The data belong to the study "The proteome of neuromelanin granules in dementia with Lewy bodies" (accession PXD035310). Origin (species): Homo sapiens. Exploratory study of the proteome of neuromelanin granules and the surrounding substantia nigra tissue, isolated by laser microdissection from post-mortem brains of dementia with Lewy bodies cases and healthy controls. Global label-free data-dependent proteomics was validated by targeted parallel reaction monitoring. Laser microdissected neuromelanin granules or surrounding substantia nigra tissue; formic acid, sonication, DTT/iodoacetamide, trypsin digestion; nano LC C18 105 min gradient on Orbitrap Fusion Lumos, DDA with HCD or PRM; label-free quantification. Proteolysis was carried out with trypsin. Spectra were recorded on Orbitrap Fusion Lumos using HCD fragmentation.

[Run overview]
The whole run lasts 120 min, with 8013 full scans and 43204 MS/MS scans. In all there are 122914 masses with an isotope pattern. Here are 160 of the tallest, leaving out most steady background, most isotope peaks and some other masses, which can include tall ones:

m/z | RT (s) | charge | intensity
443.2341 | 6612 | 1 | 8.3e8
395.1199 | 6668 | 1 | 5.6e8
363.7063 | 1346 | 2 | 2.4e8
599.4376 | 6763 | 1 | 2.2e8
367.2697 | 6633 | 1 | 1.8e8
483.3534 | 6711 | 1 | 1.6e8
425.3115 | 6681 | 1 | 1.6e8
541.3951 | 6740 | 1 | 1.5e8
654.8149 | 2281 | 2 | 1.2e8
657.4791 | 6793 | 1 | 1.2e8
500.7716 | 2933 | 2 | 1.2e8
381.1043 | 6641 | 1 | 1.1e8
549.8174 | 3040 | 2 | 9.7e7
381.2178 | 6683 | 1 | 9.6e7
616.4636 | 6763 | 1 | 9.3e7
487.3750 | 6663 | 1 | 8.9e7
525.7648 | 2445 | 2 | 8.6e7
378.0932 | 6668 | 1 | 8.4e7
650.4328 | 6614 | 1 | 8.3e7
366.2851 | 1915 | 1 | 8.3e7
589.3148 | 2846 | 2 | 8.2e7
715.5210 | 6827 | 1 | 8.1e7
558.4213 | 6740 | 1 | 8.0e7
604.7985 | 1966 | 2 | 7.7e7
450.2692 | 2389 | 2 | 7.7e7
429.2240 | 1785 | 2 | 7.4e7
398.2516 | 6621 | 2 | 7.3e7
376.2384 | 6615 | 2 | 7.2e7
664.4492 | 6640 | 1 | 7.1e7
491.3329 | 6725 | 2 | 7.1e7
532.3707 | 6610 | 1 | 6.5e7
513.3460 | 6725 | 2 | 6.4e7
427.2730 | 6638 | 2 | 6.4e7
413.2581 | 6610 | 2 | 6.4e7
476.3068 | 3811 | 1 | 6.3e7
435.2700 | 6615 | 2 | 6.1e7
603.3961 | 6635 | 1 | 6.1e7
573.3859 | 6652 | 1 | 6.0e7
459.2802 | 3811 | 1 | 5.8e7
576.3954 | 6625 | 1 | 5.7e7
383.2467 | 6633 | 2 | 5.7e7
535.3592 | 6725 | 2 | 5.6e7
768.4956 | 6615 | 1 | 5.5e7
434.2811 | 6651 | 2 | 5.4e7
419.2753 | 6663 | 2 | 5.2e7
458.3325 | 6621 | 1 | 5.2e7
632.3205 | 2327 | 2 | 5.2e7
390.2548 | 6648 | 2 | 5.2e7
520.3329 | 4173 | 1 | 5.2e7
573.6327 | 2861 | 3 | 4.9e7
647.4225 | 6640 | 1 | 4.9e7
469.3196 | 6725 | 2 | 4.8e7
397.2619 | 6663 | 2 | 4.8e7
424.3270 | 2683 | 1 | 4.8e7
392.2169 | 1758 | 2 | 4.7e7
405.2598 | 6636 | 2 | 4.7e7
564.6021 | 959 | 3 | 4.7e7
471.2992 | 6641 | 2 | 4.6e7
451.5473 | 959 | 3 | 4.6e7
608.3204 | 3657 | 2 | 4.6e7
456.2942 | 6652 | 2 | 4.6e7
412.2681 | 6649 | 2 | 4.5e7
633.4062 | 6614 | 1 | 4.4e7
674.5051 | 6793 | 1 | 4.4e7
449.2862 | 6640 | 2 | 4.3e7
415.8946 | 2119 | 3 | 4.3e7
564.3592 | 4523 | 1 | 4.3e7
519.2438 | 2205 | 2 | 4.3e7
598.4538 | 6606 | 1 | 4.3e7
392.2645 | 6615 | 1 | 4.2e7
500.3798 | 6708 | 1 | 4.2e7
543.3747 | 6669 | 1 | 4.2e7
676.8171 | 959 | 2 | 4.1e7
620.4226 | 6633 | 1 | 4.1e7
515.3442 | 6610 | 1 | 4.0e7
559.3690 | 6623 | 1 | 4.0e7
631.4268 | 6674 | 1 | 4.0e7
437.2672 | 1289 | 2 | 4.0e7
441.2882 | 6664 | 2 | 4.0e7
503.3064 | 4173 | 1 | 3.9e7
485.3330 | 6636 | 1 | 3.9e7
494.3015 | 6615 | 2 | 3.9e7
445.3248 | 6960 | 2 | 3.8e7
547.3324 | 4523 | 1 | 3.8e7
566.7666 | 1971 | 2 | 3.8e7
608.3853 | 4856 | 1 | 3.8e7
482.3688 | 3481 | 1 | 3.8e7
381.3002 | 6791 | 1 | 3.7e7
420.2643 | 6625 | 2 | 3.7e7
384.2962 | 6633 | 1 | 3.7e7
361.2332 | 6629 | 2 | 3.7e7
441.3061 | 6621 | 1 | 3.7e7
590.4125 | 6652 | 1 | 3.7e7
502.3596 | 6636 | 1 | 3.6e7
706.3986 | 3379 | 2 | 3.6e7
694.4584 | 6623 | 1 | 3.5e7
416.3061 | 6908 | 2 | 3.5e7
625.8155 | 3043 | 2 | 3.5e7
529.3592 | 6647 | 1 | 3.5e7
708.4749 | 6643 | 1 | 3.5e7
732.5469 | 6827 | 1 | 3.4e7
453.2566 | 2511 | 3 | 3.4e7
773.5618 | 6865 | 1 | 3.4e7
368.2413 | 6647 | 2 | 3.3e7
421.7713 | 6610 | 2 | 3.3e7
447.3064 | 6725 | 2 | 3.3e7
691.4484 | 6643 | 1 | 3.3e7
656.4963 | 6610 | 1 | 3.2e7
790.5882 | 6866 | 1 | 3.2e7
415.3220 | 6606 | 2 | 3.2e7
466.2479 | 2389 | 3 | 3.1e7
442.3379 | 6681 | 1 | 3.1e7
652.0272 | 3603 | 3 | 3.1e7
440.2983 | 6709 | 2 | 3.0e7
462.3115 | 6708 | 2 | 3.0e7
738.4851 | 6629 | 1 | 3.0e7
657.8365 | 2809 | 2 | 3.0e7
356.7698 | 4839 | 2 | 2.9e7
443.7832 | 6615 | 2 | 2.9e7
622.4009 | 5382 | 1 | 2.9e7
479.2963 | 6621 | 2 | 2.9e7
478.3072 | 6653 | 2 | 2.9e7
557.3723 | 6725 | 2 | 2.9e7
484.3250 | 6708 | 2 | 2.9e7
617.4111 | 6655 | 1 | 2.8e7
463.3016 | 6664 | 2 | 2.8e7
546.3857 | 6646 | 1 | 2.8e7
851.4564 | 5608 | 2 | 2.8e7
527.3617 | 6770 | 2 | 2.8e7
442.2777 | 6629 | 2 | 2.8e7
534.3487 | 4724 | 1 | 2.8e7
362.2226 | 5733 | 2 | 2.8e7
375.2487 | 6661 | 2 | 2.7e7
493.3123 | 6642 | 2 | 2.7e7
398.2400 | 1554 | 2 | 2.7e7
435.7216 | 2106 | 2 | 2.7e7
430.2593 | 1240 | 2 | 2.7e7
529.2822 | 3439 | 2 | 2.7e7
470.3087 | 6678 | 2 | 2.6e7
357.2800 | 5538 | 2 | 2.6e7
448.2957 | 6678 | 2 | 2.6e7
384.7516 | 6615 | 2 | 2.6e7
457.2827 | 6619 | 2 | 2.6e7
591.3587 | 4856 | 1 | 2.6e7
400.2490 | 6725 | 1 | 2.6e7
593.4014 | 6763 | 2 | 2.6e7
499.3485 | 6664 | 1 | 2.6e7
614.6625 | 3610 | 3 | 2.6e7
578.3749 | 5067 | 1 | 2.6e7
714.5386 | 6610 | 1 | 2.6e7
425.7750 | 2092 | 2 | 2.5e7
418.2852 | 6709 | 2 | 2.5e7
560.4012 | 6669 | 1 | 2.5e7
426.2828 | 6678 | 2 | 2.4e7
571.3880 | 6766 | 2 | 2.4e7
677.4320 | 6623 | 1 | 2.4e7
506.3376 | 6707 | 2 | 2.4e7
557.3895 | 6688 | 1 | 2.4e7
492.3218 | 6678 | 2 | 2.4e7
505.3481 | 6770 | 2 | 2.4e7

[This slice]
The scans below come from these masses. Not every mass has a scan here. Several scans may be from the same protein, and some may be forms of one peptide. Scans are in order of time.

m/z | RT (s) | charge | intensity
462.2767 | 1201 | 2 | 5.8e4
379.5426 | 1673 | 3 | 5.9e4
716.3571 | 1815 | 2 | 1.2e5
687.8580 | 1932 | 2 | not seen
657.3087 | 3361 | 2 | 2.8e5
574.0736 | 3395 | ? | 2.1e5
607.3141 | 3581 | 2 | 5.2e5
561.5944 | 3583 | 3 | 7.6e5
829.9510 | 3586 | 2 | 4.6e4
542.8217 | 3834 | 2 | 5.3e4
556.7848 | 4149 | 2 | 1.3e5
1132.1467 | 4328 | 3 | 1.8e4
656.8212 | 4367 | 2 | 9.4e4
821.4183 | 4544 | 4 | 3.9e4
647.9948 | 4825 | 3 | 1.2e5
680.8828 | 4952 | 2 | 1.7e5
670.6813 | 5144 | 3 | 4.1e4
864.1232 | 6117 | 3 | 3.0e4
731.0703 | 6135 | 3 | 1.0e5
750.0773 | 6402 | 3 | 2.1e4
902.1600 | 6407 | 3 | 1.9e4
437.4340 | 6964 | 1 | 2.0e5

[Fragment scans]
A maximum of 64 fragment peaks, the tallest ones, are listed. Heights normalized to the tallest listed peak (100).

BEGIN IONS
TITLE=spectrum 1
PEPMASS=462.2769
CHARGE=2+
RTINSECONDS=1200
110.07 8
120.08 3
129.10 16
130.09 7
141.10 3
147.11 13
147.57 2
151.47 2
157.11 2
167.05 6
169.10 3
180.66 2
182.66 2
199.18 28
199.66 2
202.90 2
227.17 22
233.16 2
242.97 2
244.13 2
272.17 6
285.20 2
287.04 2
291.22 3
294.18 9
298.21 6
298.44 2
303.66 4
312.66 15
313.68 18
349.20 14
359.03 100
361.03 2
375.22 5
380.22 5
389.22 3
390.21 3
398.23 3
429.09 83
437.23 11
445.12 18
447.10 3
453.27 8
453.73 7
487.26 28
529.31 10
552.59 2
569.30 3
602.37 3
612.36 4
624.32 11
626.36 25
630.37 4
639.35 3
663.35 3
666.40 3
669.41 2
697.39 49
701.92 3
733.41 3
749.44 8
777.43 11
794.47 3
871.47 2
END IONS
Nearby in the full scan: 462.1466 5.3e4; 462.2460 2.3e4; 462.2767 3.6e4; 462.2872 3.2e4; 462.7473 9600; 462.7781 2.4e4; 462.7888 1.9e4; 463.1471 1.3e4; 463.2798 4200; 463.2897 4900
Best match: RKPFTFK
Confidence in the match: 60%
Also possible: other (confidence 40%)
Peak identities: y1-H2O (129.10), y1 (147.11), b6 (777.43), y2 (294.18), precursor-H2O++ (453.27), y6-H2O (749.44), y1-NH3 (130.09), y6-H2O++ (375.22), b6-H2O++ (380.22), b5-H2O (612.36), b5 (630.37), b6++ (389.22), a5 (602.37), y5 (639.35), imm(F) (120.08), b2 (285.20)

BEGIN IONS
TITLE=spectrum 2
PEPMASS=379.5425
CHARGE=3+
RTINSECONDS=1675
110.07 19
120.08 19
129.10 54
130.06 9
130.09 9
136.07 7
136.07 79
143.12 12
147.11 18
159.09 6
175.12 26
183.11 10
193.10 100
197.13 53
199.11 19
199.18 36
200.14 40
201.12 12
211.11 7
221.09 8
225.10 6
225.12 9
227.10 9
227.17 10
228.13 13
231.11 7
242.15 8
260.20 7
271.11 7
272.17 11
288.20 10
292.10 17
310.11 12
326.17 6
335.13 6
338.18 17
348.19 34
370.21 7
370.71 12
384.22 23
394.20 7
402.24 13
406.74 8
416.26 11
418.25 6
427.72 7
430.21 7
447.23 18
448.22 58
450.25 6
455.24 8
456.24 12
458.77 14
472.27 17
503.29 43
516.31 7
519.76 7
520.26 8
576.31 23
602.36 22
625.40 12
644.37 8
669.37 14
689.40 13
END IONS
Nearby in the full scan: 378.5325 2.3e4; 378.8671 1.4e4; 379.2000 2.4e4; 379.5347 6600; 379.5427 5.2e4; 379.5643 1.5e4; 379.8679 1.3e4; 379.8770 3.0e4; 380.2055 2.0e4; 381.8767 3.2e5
Best match: GYNLLKPM(+15.99)GK
Confidence in the match: 99%
Also possible: -
Peak identities: a2 (193.10), imm(Y) (136.07), b4 (448.22), y1-H2O (129.10), y4-CH4SO (384.22), y5 (576.31), y1 (147.11), y8++ (458.77), b6 (689.40), y6-CH4SO (625.40), y1-NH3 (130.09), b2 (221.09), b4-H2O (430.21), y8-NH3++ (450.25), b3 (335.13)

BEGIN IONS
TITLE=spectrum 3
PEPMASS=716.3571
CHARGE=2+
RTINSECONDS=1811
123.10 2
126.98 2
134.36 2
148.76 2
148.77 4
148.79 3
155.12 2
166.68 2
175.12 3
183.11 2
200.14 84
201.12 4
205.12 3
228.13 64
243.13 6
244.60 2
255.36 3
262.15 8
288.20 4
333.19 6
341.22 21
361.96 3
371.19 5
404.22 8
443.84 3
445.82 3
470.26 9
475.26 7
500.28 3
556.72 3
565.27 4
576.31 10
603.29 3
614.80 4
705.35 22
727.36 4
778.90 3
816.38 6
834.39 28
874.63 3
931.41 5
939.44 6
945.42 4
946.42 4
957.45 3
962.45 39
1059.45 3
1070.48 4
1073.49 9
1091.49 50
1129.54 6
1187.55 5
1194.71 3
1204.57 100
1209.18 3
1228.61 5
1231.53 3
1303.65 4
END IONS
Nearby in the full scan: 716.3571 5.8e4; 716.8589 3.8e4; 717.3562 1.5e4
Best match: (+57.02)-AVLEQEETAAASR
Confidence in the match: 85%
Also possible: other (confidence 15%)
Peak identities: y11 (1204.57), a2 (200.14), b2 (228.13), y10 (1091.49), y9 (962.45), y8 (834.39), y7 (705.35), b3 (341.22), y6 (576.31), y10-H2O (1073.49), b4 (470.26), y4 (404.22), y2 (262.15), y5 (475.26), y3 (333.19), y8-H2O (816.38), b8-H2O (939.44), LE internal (243.13), y11-NH3 (1187.55), LEQ internal (371.19), y12 (1303.65), b6 (727.36), y9-NH3 isotope (946.42), y9-NH3 (945.42), y1 (175.12), b8 (957.45)

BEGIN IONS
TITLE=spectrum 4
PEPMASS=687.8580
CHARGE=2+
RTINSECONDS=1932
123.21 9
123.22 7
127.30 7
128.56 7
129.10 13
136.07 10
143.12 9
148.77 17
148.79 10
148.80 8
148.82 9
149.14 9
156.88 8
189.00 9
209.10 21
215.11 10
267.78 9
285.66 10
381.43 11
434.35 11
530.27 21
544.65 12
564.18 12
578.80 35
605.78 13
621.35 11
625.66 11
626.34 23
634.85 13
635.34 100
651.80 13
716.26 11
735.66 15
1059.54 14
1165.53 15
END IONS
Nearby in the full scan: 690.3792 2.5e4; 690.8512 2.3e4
Best match: no confident match

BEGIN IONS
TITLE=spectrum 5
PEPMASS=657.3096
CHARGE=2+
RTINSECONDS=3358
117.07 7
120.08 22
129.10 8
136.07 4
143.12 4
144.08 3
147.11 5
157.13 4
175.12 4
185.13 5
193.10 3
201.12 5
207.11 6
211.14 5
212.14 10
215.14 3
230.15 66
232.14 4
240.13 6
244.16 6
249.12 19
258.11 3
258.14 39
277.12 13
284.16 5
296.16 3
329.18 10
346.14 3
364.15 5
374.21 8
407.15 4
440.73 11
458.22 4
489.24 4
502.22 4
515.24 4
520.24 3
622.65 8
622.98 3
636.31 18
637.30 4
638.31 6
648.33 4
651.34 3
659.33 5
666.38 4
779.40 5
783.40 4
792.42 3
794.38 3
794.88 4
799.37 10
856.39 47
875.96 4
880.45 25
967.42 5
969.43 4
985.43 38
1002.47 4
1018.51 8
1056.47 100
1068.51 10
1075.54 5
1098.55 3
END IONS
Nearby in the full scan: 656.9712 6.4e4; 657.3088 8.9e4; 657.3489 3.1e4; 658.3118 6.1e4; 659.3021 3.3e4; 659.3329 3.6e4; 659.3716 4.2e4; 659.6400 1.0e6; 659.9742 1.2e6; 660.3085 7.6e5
Best match: (+57.02)-SLAEGYFDAAGR
Confidence in the match: 65%
Also possible: other (confidence 35%)
Peak identities: y10 (1056.47), a2 (230.15), y8 (856.39), b2 (258.14), y9 (985.43), imm(F) (120.08), y6 (636.31), b3 (329.18), y7 (799.37), y4 (374.21), a1 (117.07), b2-H2O (240.13), LA internal (185.13), y9-H2O (967.42), imm(Y) (136.07), y5 (489.24), b4 (458.22), LA-CO internal (157.13), y1 (175.12), b5 (515.24), y2 (232.14), AEG internal (258.11)

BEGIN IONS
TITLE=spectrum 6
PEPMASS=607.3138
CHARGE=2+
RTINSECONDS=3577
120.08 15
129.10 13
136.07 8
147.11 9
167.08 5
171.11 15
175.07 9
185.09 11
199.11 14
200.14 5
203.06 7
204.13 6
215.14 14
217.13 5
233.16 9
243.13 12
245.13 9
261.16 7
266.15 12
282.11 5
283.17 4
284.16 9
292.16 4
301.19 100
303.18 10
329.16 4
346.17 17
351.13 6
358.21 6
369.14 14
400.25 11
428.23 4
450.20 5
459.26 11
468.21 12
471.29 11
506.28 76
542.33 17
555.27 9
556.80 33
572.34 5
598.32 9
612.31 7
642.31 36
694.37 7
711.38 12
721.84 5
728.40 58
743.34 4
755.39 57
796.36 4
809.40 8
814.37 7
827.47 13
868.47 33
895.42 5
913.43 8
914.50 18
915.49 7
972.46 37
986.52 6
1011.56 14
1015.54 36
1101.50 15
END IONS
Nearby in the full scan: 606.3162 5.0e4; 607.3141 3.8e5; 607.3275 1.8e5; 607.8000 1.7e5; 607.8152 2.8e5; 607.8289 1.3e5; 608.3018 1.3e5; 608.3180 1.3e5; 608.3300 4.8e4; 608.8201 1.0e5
Best match: DSPSVWAAVPGK
Confidence in the match: 99%
Also possible: -
Peak identities: y3 (301.19), y10++ (506.28), y7 (728.40), y9 (914.50), y6 (542.33), AV internal (171.11), b4-H2O (369.14), y10 (1011.56), y8 (827.47), y1-H2O (129.10), b5-H2O (468.21), y7-NH3 (711.38), y4 (400.25), y5 (471.29), SP internal (185.09), a2 (175.07), y1 (147.11), y3-NH3 (284.16), b9 (913.43), PSVWAA internal (612.31), b8 (814.37), b2 (203.06), y2 (204.13), SP-H2O internal (167.08), b3-H2O (282.11), b9-H2O (895.42), WAA internal (329.16), b8-H2O (796.36), b7 (743.34), y3-H2O (283.17), VWAA internal (428.23)
Likely interfering peptide: TPFLLSGTSYK/2 at m/z 607.33, with b2 (199.11), b3 (346.17), b4 (459.26), y5 (555.27), b5 (572.34), y6 (642.31), y7 (755.39), y8 (868.47), y9 (1015.54)

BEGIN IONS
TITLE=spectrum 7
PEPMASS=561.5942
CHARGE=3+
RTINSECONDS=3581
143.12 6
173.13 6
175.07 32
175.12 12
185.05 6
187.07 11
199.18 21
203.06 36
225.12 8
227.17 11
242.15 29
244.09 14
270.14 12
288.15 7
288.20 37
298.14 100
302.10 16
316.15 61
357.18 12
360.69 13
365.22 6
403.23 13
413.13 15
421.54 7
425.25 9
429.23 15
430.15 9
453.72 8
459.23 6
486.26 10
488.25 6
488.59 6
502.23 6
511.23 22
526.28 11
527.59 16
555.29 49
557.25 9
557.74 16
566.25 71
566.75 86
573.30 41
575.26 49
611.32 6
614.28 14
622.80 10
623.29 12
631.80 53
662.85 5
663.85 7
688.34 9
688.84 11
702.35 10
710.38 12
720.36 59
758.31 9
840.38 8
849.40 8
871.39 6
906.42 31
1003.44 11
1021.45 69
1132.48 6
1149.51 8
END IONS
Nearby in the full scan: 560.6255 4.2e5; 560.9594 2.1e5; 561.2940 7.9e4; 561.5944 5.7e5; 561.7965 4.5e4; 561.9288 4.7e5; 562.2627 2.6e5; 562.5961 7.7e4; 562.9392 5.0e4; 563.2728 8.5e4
Best match: no confident match

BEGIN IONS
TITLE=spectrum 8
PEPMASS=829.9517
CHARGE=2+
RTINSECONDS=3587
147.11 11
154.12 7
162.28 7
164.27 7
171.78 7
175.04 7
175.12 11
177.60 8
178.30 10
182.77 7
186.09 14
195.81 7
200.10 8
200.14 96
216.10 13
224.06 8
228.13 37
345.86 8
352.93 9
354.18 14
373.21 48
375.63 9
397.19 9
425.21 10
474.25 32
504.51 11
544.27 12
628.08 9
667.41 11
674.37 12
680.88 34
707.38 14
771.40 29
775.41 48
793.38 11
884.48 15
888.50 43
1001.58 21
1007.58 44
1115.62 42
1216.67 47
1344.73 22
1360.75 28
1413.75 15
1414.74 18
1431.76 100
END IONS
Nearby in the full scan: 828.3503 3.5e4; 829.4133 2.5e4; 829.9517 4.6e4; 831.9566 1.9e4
Best match: (+57.02)-GISQTNLITTVTPEK
Confidence in the match: 55%
Also possible: other (confidence 45%)
Peak identities: y13 (1431.76), a2 (200.14), y3 (373.21), y7 (775.41), y11 (1216.67), y8 (888.50), y10 (1115.62), b2 (228.13), y4 (474.25), b7 (771.40), y12 (1344.73), y9 (1001.58), y13-NH3 (1414.74), y13-H2O (1413.75), b8 (884.48), y13-H2O++ (707.38), SQ internal (216.10), b5 (544.27), y6 (674.37), y1 (147.11), b4-H2O (425.21)

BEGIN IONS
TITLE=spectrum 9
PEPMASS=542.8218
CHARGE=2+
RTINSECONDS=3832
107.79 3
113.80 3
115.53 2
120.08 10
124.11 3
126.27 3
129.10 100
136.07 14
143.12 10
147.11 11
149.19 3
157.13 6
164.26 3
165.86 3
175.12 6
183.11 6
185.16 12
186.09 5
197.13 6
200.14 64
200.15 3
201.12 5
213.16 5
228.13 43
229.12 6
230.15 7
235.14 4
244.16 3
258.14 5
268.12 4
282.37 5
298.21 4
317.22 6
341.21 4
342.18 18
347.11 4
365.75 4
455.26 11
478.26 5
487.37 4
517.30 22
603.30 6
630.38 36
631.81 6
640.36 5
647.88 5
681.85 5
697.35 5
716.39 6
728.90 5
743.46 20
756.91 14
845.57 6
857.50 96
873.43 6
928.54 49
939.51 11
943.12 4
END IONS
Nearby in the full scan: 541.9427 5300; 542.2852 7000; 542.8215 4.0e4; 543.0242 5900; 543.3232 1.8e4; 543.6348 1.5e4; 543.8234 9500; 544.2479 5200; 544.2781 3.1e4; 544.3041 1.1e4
Best match: (+57.02)-VANIIAEVAK
Confidence in the match: 80%
Also possible: other (confidence 20%)
Peak identities: a1 (129.10), y8 (857.50), a2 (200.14), y9 (928.54), b2 (228.13), y6 (630.38), y5 (517.30), y7 (743.46), b3 (342.18), b4 (455.26), y1 (147.11), EV internal (229.12), y3 (317.22), y2-NH3 (201.12), AN internal (186.09), IIA internal (298.21)

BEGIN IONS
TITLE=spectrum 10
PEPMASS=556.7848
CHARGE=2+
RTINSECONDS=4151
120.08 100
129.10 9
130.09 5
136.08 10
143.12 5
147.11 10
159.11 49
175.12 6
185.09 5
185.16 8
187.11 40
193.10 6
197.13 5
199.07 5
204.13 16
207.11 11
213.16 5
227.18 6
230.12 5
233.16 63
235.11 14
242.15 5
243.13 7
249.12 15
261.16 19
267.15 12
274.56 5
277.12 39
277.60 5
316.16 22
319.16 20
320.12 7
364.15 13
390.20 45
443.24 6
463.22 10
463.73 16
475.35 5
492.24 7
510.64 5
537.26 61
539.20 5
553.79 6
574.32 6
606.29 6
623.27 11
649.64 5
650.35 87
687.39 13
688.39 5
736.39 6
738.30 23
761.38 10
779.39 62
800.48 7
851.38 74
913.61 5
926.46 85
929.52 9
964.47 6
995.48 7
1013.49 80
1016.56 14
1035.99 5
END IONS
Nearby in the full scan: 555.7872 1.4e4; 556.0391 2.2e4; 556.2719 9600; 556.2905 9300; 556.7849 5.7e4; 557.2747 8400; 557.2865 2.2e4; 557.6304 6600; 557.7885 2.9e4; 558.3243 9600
Best match: VSFELFAD(+57.02)K
Confidence in the match: 75%
Also possible: other (confidence 25%)
Peak identities: imm(F) (120.08), y5 (650.35), y7 (926.46), y8 (1013.49), LF-CO internal (233.16), y6 (779.39), y4 (537.26), a2 (159.11), y3 (390.20), b2 (187.11), FE internal (277.12), b3-H2O (316.16), y2 (319.16), LF internal (261.16), y7++ (463.73), FE-CO internal (249.12), SF internal (235.11), SFE internal (364.15), SF-CO internal (207.11), y1 (147.11), y6-H2O (761.38), b4 (463.22), y1-H2O (129.10), EL internal (243.13), y8-H2O (995.48), y1-NH3 (130.09)

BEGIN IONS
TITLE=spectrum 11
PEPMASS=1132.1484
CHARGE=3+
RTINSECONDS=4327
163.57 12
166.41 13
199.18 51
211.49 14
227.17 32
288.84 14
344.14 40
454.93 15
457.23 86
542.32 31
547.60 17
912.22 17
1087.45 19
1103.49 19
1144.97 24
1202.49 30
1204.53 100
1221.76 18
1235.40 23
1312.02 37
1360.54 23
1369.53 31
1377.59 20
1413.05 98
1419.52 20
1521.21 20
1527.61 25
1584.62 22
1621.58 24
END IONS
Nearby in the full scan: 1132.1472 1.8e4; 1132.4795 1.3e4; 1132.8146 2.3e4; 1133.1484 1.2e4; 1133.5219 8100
Best match: not identified

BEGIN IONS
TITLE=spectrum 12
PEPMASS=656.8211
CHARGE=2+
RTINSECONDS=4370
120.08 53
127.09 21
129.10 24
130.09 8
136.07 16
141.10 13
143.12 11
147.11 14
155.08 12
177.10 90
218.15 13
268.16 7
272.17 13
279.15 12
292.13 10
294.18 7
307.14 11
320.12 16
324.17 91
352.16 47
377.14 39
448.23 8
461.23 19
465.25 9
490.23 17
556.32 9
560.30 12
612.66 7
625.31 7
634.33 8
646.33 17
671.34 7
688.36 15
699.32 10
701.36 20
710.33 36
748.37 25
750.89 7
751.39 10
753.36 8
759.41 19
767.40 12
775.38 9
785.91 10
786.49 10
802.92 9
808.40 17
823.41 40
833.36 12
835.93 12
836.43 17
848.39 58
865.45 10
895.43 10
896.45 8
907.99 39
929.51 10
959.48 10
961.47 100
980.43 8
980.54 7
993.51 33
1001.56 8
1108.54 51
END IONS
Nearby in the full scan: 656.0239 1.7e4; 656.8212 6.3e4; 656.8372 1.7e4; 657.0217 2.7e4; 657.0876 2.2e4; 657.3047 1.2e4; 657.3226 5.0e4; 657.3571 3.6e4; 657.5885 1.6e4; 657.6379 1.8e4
Best match: (+57.02)-FDGILGM(+15.99)AYPR
Confidence in the match: 75%
Also possible: other (confidence 25%)
Peak identities: a1 (177.10), imm(F) (120.08), y10 (1108.54), y7 (823.41), b3 (377.14), y6 (710.33), y9 (993.51), y7-CH4SO (759.41), b4 (490.23), y6-CH4SO (646.33), imm(Y) (136.07), b2 (320.12), y2 (272.17), a2 (292.13), y9-CH4SO (929.51)

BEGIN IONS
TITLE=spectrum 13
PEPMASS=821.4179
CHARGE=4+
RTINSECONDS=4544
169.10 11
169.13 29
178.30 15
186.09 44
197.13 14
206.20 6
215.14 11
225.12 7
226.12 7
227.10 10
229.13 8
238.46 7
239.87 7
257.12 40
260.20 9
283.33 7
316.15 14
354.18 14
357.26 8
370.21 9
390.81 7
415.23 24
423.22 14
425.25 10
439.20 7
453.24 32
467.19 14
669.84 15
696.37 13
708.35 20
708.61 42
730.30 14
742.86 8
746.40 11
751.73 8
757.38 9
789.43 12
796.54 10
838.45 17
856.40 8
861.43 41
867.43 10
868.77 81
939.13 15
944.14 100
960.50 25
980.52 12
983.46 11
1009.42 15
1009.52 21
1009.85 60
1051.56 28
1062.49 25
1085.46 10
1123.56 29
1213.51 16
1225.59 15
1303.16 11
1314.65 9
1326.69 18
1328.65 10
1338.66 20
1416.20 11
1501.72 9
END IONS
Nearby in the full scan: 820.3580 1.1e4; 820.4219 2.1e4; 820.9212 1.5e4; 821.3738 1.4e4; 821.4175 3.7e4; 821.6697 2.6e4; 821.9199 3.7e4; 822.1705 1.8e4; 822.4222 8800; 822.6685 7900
Best match: (+57.02)-AGAPVPEPPKEEQQQALEQFAAAAAHSTPVR
Confidence in the match: 40%
Also possible: other (confidence 60%)
Peak identities: y26+++ (944.14), y24+++ (868.77), y28+++ isotope (1009.85), b2 (186.09), b3 (257.12), b5 (453.24), y11 (1051.56), y28+++ (1009.52), y13 (1326.69), y8 (838.45), b4 (354.18), PVPE internal (423.22), y6 (696.37), y10 (980.52), a5 (425.25), y28++++ (757.38), a3 (229.13), GAP internal (226.12)

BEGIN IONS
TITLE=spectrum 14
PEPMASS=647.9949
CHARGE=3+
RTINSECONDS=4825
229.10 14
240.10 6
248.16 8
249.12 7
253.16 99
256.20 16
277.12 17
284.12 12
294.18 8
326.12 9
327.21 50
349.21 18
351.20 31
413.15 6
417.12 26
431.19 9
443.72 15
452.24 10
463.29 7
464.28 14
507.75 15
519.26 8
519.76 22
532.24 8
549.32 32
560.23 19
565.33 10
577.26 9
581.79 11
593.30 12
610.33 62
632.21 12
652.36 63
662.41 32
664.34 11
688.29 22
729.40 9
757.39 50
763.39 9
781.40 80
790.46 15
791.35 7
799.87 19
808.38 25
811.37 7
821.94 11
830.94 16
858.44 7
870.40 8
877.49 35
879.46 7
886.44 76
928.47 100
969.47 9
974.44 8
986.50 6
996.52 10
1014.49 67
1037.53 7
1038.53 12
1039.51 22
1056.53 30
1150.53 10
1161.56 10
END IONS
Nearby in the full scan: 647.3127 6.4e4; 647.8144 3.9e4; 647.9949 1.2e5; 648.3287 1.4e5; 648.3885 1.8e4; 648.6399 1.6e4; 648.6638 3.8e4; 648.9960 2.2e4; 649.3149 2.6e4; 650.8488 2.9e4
Best match: (+57.02)-IRPGEFEQFESTIGFK
Confidence in the match: 70%
Also possible: other (confidence 30%)
Peak identities: y8 (928.47), y7 (781.40), b7 (886.44), b8 (1014.49), y6 (652.36), b5 (610.33), b6 (757.39), b2 (327.21), y3 (351.20), y9 (1056.53), y14++ (808.38), y9-NH3 (1039.51), y9-H2O++ (519.76), PGEFEQ internal (688.29), y14-NH3++ (799.87), PGEFE internal (560.23), EF internal (277.12), b8++ (507.75), b7++ (443.72), y4 (464.28), y9-H2O (1038.53), PGE internal (284.12), b9 (1161.56), y5 (565.33), PGEF internal (431.19), a6 (729.40), y7-H2O (763.39), y2 (294.18), EF-CO internal (249.12), a8 (986.50)

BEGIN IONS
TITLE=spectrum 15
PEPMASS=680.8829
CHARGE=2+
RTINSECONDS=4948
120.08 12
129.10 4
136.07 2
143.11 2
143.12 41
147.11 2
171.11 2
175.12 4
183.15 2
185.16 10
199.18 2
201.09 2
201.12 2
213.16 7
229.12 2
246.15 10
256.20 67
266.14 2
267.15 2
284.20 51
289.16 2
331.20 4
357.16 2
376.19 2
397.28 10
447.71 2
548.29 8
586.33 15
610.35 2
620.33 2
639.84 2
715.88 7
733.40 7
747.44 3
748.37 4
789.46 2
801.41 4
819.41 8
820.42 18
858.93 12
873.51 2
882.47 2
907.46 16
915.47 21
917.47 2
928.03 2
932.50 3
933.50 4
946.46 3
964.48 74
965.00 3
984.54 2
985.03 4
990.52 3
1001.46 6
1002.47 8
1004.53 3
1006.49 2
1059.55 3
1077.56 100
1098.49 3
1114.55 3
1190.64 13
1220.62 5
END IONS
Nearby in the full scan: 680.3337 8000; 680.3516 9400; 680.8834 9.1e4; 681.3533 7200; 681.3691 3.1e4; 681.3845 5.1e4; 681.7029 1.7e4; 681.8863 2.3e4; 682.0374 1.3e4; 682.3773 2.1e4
Best match: (+57.02)-ILIGSSFPLSGGR
Confidence in the match: 75%
Also possible: other (confidence 25%)
Peak identities: y11 (1077.56), y10 (964.48), a2 (256.20), b2 (284.20), a1 (143.12), y8 (820.42), y9 (907.46), y6 (586.33), y12 (1190.64), imm(F) (120.08), b3 (397.28), y7 (733.40), y1 (175.12), y11-H2O (1059.55), y10-H2O (946.46), y4 (376.19), y3 (289.16), LS internal (201.12), b1 (171.11), b6-H2O (610.35)

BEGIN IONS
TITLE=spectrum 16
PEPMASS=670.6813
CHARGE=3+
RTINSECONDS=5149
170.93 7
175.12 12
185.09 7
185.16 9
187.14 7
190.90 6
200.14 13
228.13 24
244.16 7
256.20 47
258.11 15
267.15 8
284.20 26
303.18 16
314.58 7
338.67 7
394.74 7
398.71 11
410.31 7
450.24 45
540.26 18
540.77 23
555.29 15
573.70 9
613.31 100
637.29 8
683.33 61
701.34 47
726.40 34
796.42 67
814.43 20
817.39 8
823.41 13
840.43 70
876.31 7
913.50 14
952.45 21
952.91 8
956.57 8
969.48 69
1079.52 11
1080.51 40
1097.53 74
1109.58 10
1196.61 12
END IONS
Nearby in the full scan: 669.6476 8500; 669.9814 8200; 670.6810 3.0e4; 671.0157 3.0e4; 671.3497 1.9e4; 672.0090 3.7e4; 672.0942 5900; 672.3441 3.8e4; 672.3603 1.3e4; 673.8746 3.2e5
Best match: (+57.02)-ILSNESLVQENLYFQR
Confidence in the match: 60%
Also possible: other (confidence 40%)
Peak identities: y4 (613.31), y8 (1097.53), y6 (840.43), y7 (969.48), b7-H2O (796.42), b6-H2O (683.33), b6 (701.34), a2 (256.20), y3 (450.24), y8-NH3 (1080.51), y5 (726.40), b2 (284.20), VQ internal (228.13), y8-H2O++ isotope (540.77), y7-NH3 (952.45), b7 (814.43), y8-H2O++ (540.26), y2 (303.18), QE internal (258.11), b8 (913.50), y6-NH3 (823.41), VQ-CO internal (200.14), y9 (1196.61), y1 (175.12), y8-H2O (1079.52)

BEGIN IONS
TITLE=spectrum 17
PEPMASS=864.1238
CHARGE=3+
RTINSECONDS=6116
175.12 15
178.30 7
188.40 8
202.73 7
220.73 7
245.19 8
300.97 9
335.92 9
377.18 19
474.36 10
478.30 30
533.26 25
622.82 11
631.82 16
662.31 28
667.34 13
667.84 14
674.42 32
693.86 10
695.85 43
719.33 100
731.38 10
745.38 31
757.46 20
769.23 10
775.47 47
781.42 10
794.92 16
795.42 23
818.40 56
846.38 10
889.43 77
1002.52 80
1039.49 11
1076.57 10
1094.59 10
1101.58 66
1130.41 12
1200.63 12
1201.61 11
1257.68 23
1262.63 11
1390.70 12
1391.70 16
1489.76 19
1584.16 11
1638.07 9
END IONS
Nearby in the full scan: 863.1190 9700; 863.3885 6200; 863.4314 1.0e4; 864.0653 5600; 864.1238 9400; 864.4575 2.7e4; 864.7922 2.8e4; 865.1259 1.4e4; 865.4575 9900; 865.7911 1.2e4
Best match: (+57.02)-LPPLPVTP(+15.99)GMEGAGVVIAVGEGVSDR
Confidence in the match: 45%
Also possible: (+57.02)-LPPLPVTPGM(+15.99)EGAGVVIAVGEGVSDR (confidence 20%); other (confidence 35%)
Peak identities (top candidate): y7 (719.33), y10 (1002.52), y9 (889.43), y11 (1101.58), y8 (818.40), b7 (775.47), b6 (674.42), b4 (478.30), y6 (662.31), y5 (533.26), y13 (1257.68), b7-H2O (757.46), y3 (377.18), b15 (1489.76), b14 isotope (1391.70), y1 (175.12), b14 (1390.70), b12 (1262.63), y25-H2O++ (1201.61), b10 (1076.57)

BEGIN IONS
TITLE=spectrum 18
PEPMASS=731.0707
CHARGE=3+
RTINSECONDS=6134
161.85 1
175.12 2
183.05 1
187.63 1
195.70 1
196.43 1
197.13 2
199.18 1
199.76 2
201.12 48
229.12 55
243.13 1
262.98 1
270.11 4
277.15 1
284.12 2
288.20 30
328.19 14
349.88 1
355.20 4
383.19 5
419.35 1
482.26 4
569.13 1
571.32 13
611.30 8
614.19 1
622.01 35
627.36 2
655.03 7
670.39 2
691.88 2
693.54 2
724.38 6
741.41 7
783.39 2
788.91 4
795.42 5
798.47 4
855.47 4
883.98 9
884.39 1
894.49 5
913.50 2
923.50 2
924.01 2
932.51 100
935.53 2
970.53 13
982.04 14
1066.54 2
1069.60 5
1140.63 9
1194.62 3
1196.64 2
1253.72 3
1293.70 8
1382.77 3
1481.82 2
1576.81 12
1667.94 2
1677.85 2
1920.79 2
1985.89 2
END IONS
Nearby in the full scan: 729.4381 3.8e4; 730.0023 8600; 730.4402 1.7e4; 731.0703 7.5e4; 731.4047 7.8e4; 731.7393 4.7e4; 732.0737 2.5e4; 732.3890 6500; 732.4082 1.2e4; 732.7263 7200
Best match: DIVPGDIVEIAVGDKVPADIR
Confidence in the match: 99%
Also possible: -
Peak identities: y18++ (932.51), b2 (229.12), a2 (201.12), y18+++ (622.01), y2 (288.20), y19++ (982.04), b3 (328.19), y9 (970.53), y5 (571.32), y17++ (883.98), y11 (1140.63), PGDIVE internal (611.30), y14++ (741.41), y19+++ (655.03), y10 (1069.60), PGDI internal (383.19), y7 (798.47), PGD internal (270.11), y16++ (855.47), b5 (482.26), y13 (1382.77), y12 (1253.72), y6 (670.39), y18-H2O++ isotope (924.01), y12++ (627.36), y14 (1481.82), y8 (913.50), VP internal (197.13), y13++ (691.88), y1 (175.12), y18-H2O++ (923.50), PAD internal (284.12), y5-H2O++ (277.15), EI internal (243.13)

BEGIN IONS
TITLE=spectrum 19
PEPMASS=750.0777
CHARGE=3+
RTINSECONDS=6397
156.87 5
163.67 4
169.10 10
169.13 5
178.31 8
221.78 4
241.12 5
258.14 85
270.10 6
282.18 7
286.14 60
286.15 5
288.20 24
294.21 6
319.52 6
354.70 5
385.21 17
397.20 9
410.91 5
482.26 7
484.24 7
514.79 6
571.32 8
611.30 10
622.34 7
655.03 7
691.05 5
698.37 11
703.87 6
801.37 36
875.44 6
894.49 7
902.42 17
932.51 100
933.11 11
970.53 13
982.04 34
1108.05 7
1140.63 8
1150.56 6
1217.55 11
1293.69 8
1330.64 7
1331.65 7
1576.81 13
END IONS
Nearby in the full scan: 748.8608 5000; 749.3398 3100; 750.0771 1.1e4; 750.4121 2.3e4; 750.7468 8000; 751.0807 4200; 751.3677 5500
Best match: (+57.02)-DIVPGDIVEIAVGDKVPADIR
Confidence in the match: 30%
Also possible: D(+57.02)IVPGDIVEIAVGDKVPADIR (confidence 5%); other (confidence 65%)
Peak identities (top candidate): y18++ (932.51), a2 (258.14), b2 (286.14), y19++ (982.04), y2 (288.20), b3 (385.21), y9 (970.53), PA internal (169.10), PGDIVE internal (611.30), PADI internal (397.20), y5 (571.32), y11 (1140.63), y19+++ (655.03), b4 (482.26)

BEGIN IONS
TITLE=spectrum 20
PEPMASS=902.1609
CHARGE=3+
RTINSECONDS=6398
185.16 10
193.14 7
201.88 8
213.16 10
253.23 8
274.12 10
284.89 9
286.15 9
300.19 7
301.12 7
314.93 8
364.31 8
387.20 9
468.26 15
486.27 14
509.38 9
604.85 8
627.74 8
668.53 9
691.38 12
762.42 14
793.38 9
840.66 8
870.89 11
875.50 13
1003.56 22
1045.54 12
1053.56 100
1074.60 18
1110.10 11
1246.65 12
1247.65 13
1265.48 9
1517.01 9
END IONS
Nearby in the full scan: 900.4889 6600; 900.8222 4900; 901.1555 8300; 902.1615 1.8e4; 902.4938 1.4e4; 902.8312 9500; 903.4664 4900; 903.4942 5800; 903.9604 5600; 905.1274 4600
Best match: VLSWIPSNNHQLQLAGALAIANFAR
Confidence in the match: 90%
Also possible: -
Peak identities: y20++ (1053.56), y10 (1003.56), y11 (1074.60), b4-H2O (468.26), b4 (486.27), y7 (762.42), y8 (875.50), y6 (691.38), y23++ (1246.65), y21++ (1110.10), SW internal (274.12), a2 (185.16), b2 (213.16), LSW internal (387.20), b3 (300.19)

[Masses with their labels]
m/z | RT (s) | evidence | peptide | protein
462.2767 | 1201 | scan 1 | RKPFTFK (uncertain) | PADI2, if the peptide is right
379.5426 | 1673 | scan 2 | GYNLLKPM(+15.99)GK | VAT1
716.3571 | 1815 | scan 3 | (+57.02)-AVLEQEETAAASR | EPB41L3
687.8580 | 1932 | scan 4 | no label | -
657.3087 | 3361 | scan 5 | (+57.02)-SLAEGYFDAAGR (uncertain) | LANCL1, if the peptide is right
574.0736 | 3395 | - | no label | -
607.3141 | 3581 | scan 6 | DSPSVWAAVPGK | PFN1
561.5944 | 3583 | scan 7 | no label | -
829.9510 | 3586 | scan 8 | (+57.02)-GISQTNLITTVTPEK (uncertain) | EPB41L3, if the peptide is right
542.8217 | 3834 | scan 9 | (+57.02)-VANIIAEVAK (uncertain) | RAP1GDS1, if the peptide is right
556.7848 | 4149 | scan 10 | VSFELFAD(+57.02)K (uncertain) | PPIA, if the peptide is right
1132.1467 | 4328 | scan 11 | no label | -
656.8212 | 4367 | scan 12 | (+57.02)-FDGILGM(+15.99)AYPR (uncertain) | CTSD, if the peptide is right
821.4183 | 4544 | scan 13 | (+57.02)-AGAPVPEPPKEEQQQALEQFAAAAAHSTPVR (only a guess) | EPB41L3, if the peptide is right
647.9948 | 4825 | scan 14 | (+57.02)-IRPGEFEQFESTIGFK (uncertain) | EPB41L3, if the peptide is right
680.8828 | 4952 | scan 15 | (+57.02)-ILIGSSFPLSGGR (uncertain) | PADI2, if the peptide is right
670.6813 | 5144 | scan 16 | (+57.02)-ILSNESLVQENLYFQR (uncertain) | PADI2, if the peptide is right
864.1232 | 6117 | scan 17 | (+57.02)-LPPLPVTP(+15.99)GMEGAGVVIAVGEGVSDR (only a guess) | VAT1, if the peptide is right
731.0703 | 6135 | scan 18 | DIVPGDIVEIAVGDKVPADIR | ATP2A2
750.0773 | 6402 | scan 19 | (+57.02)-DIVPGDIVEIAVGDKVPADIR (only a guess) | ATP2A2, if the peptide is right
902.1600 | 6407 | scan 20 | VLSWIPSNNHQLQLAGALAIANFAR | RAP1GDS1
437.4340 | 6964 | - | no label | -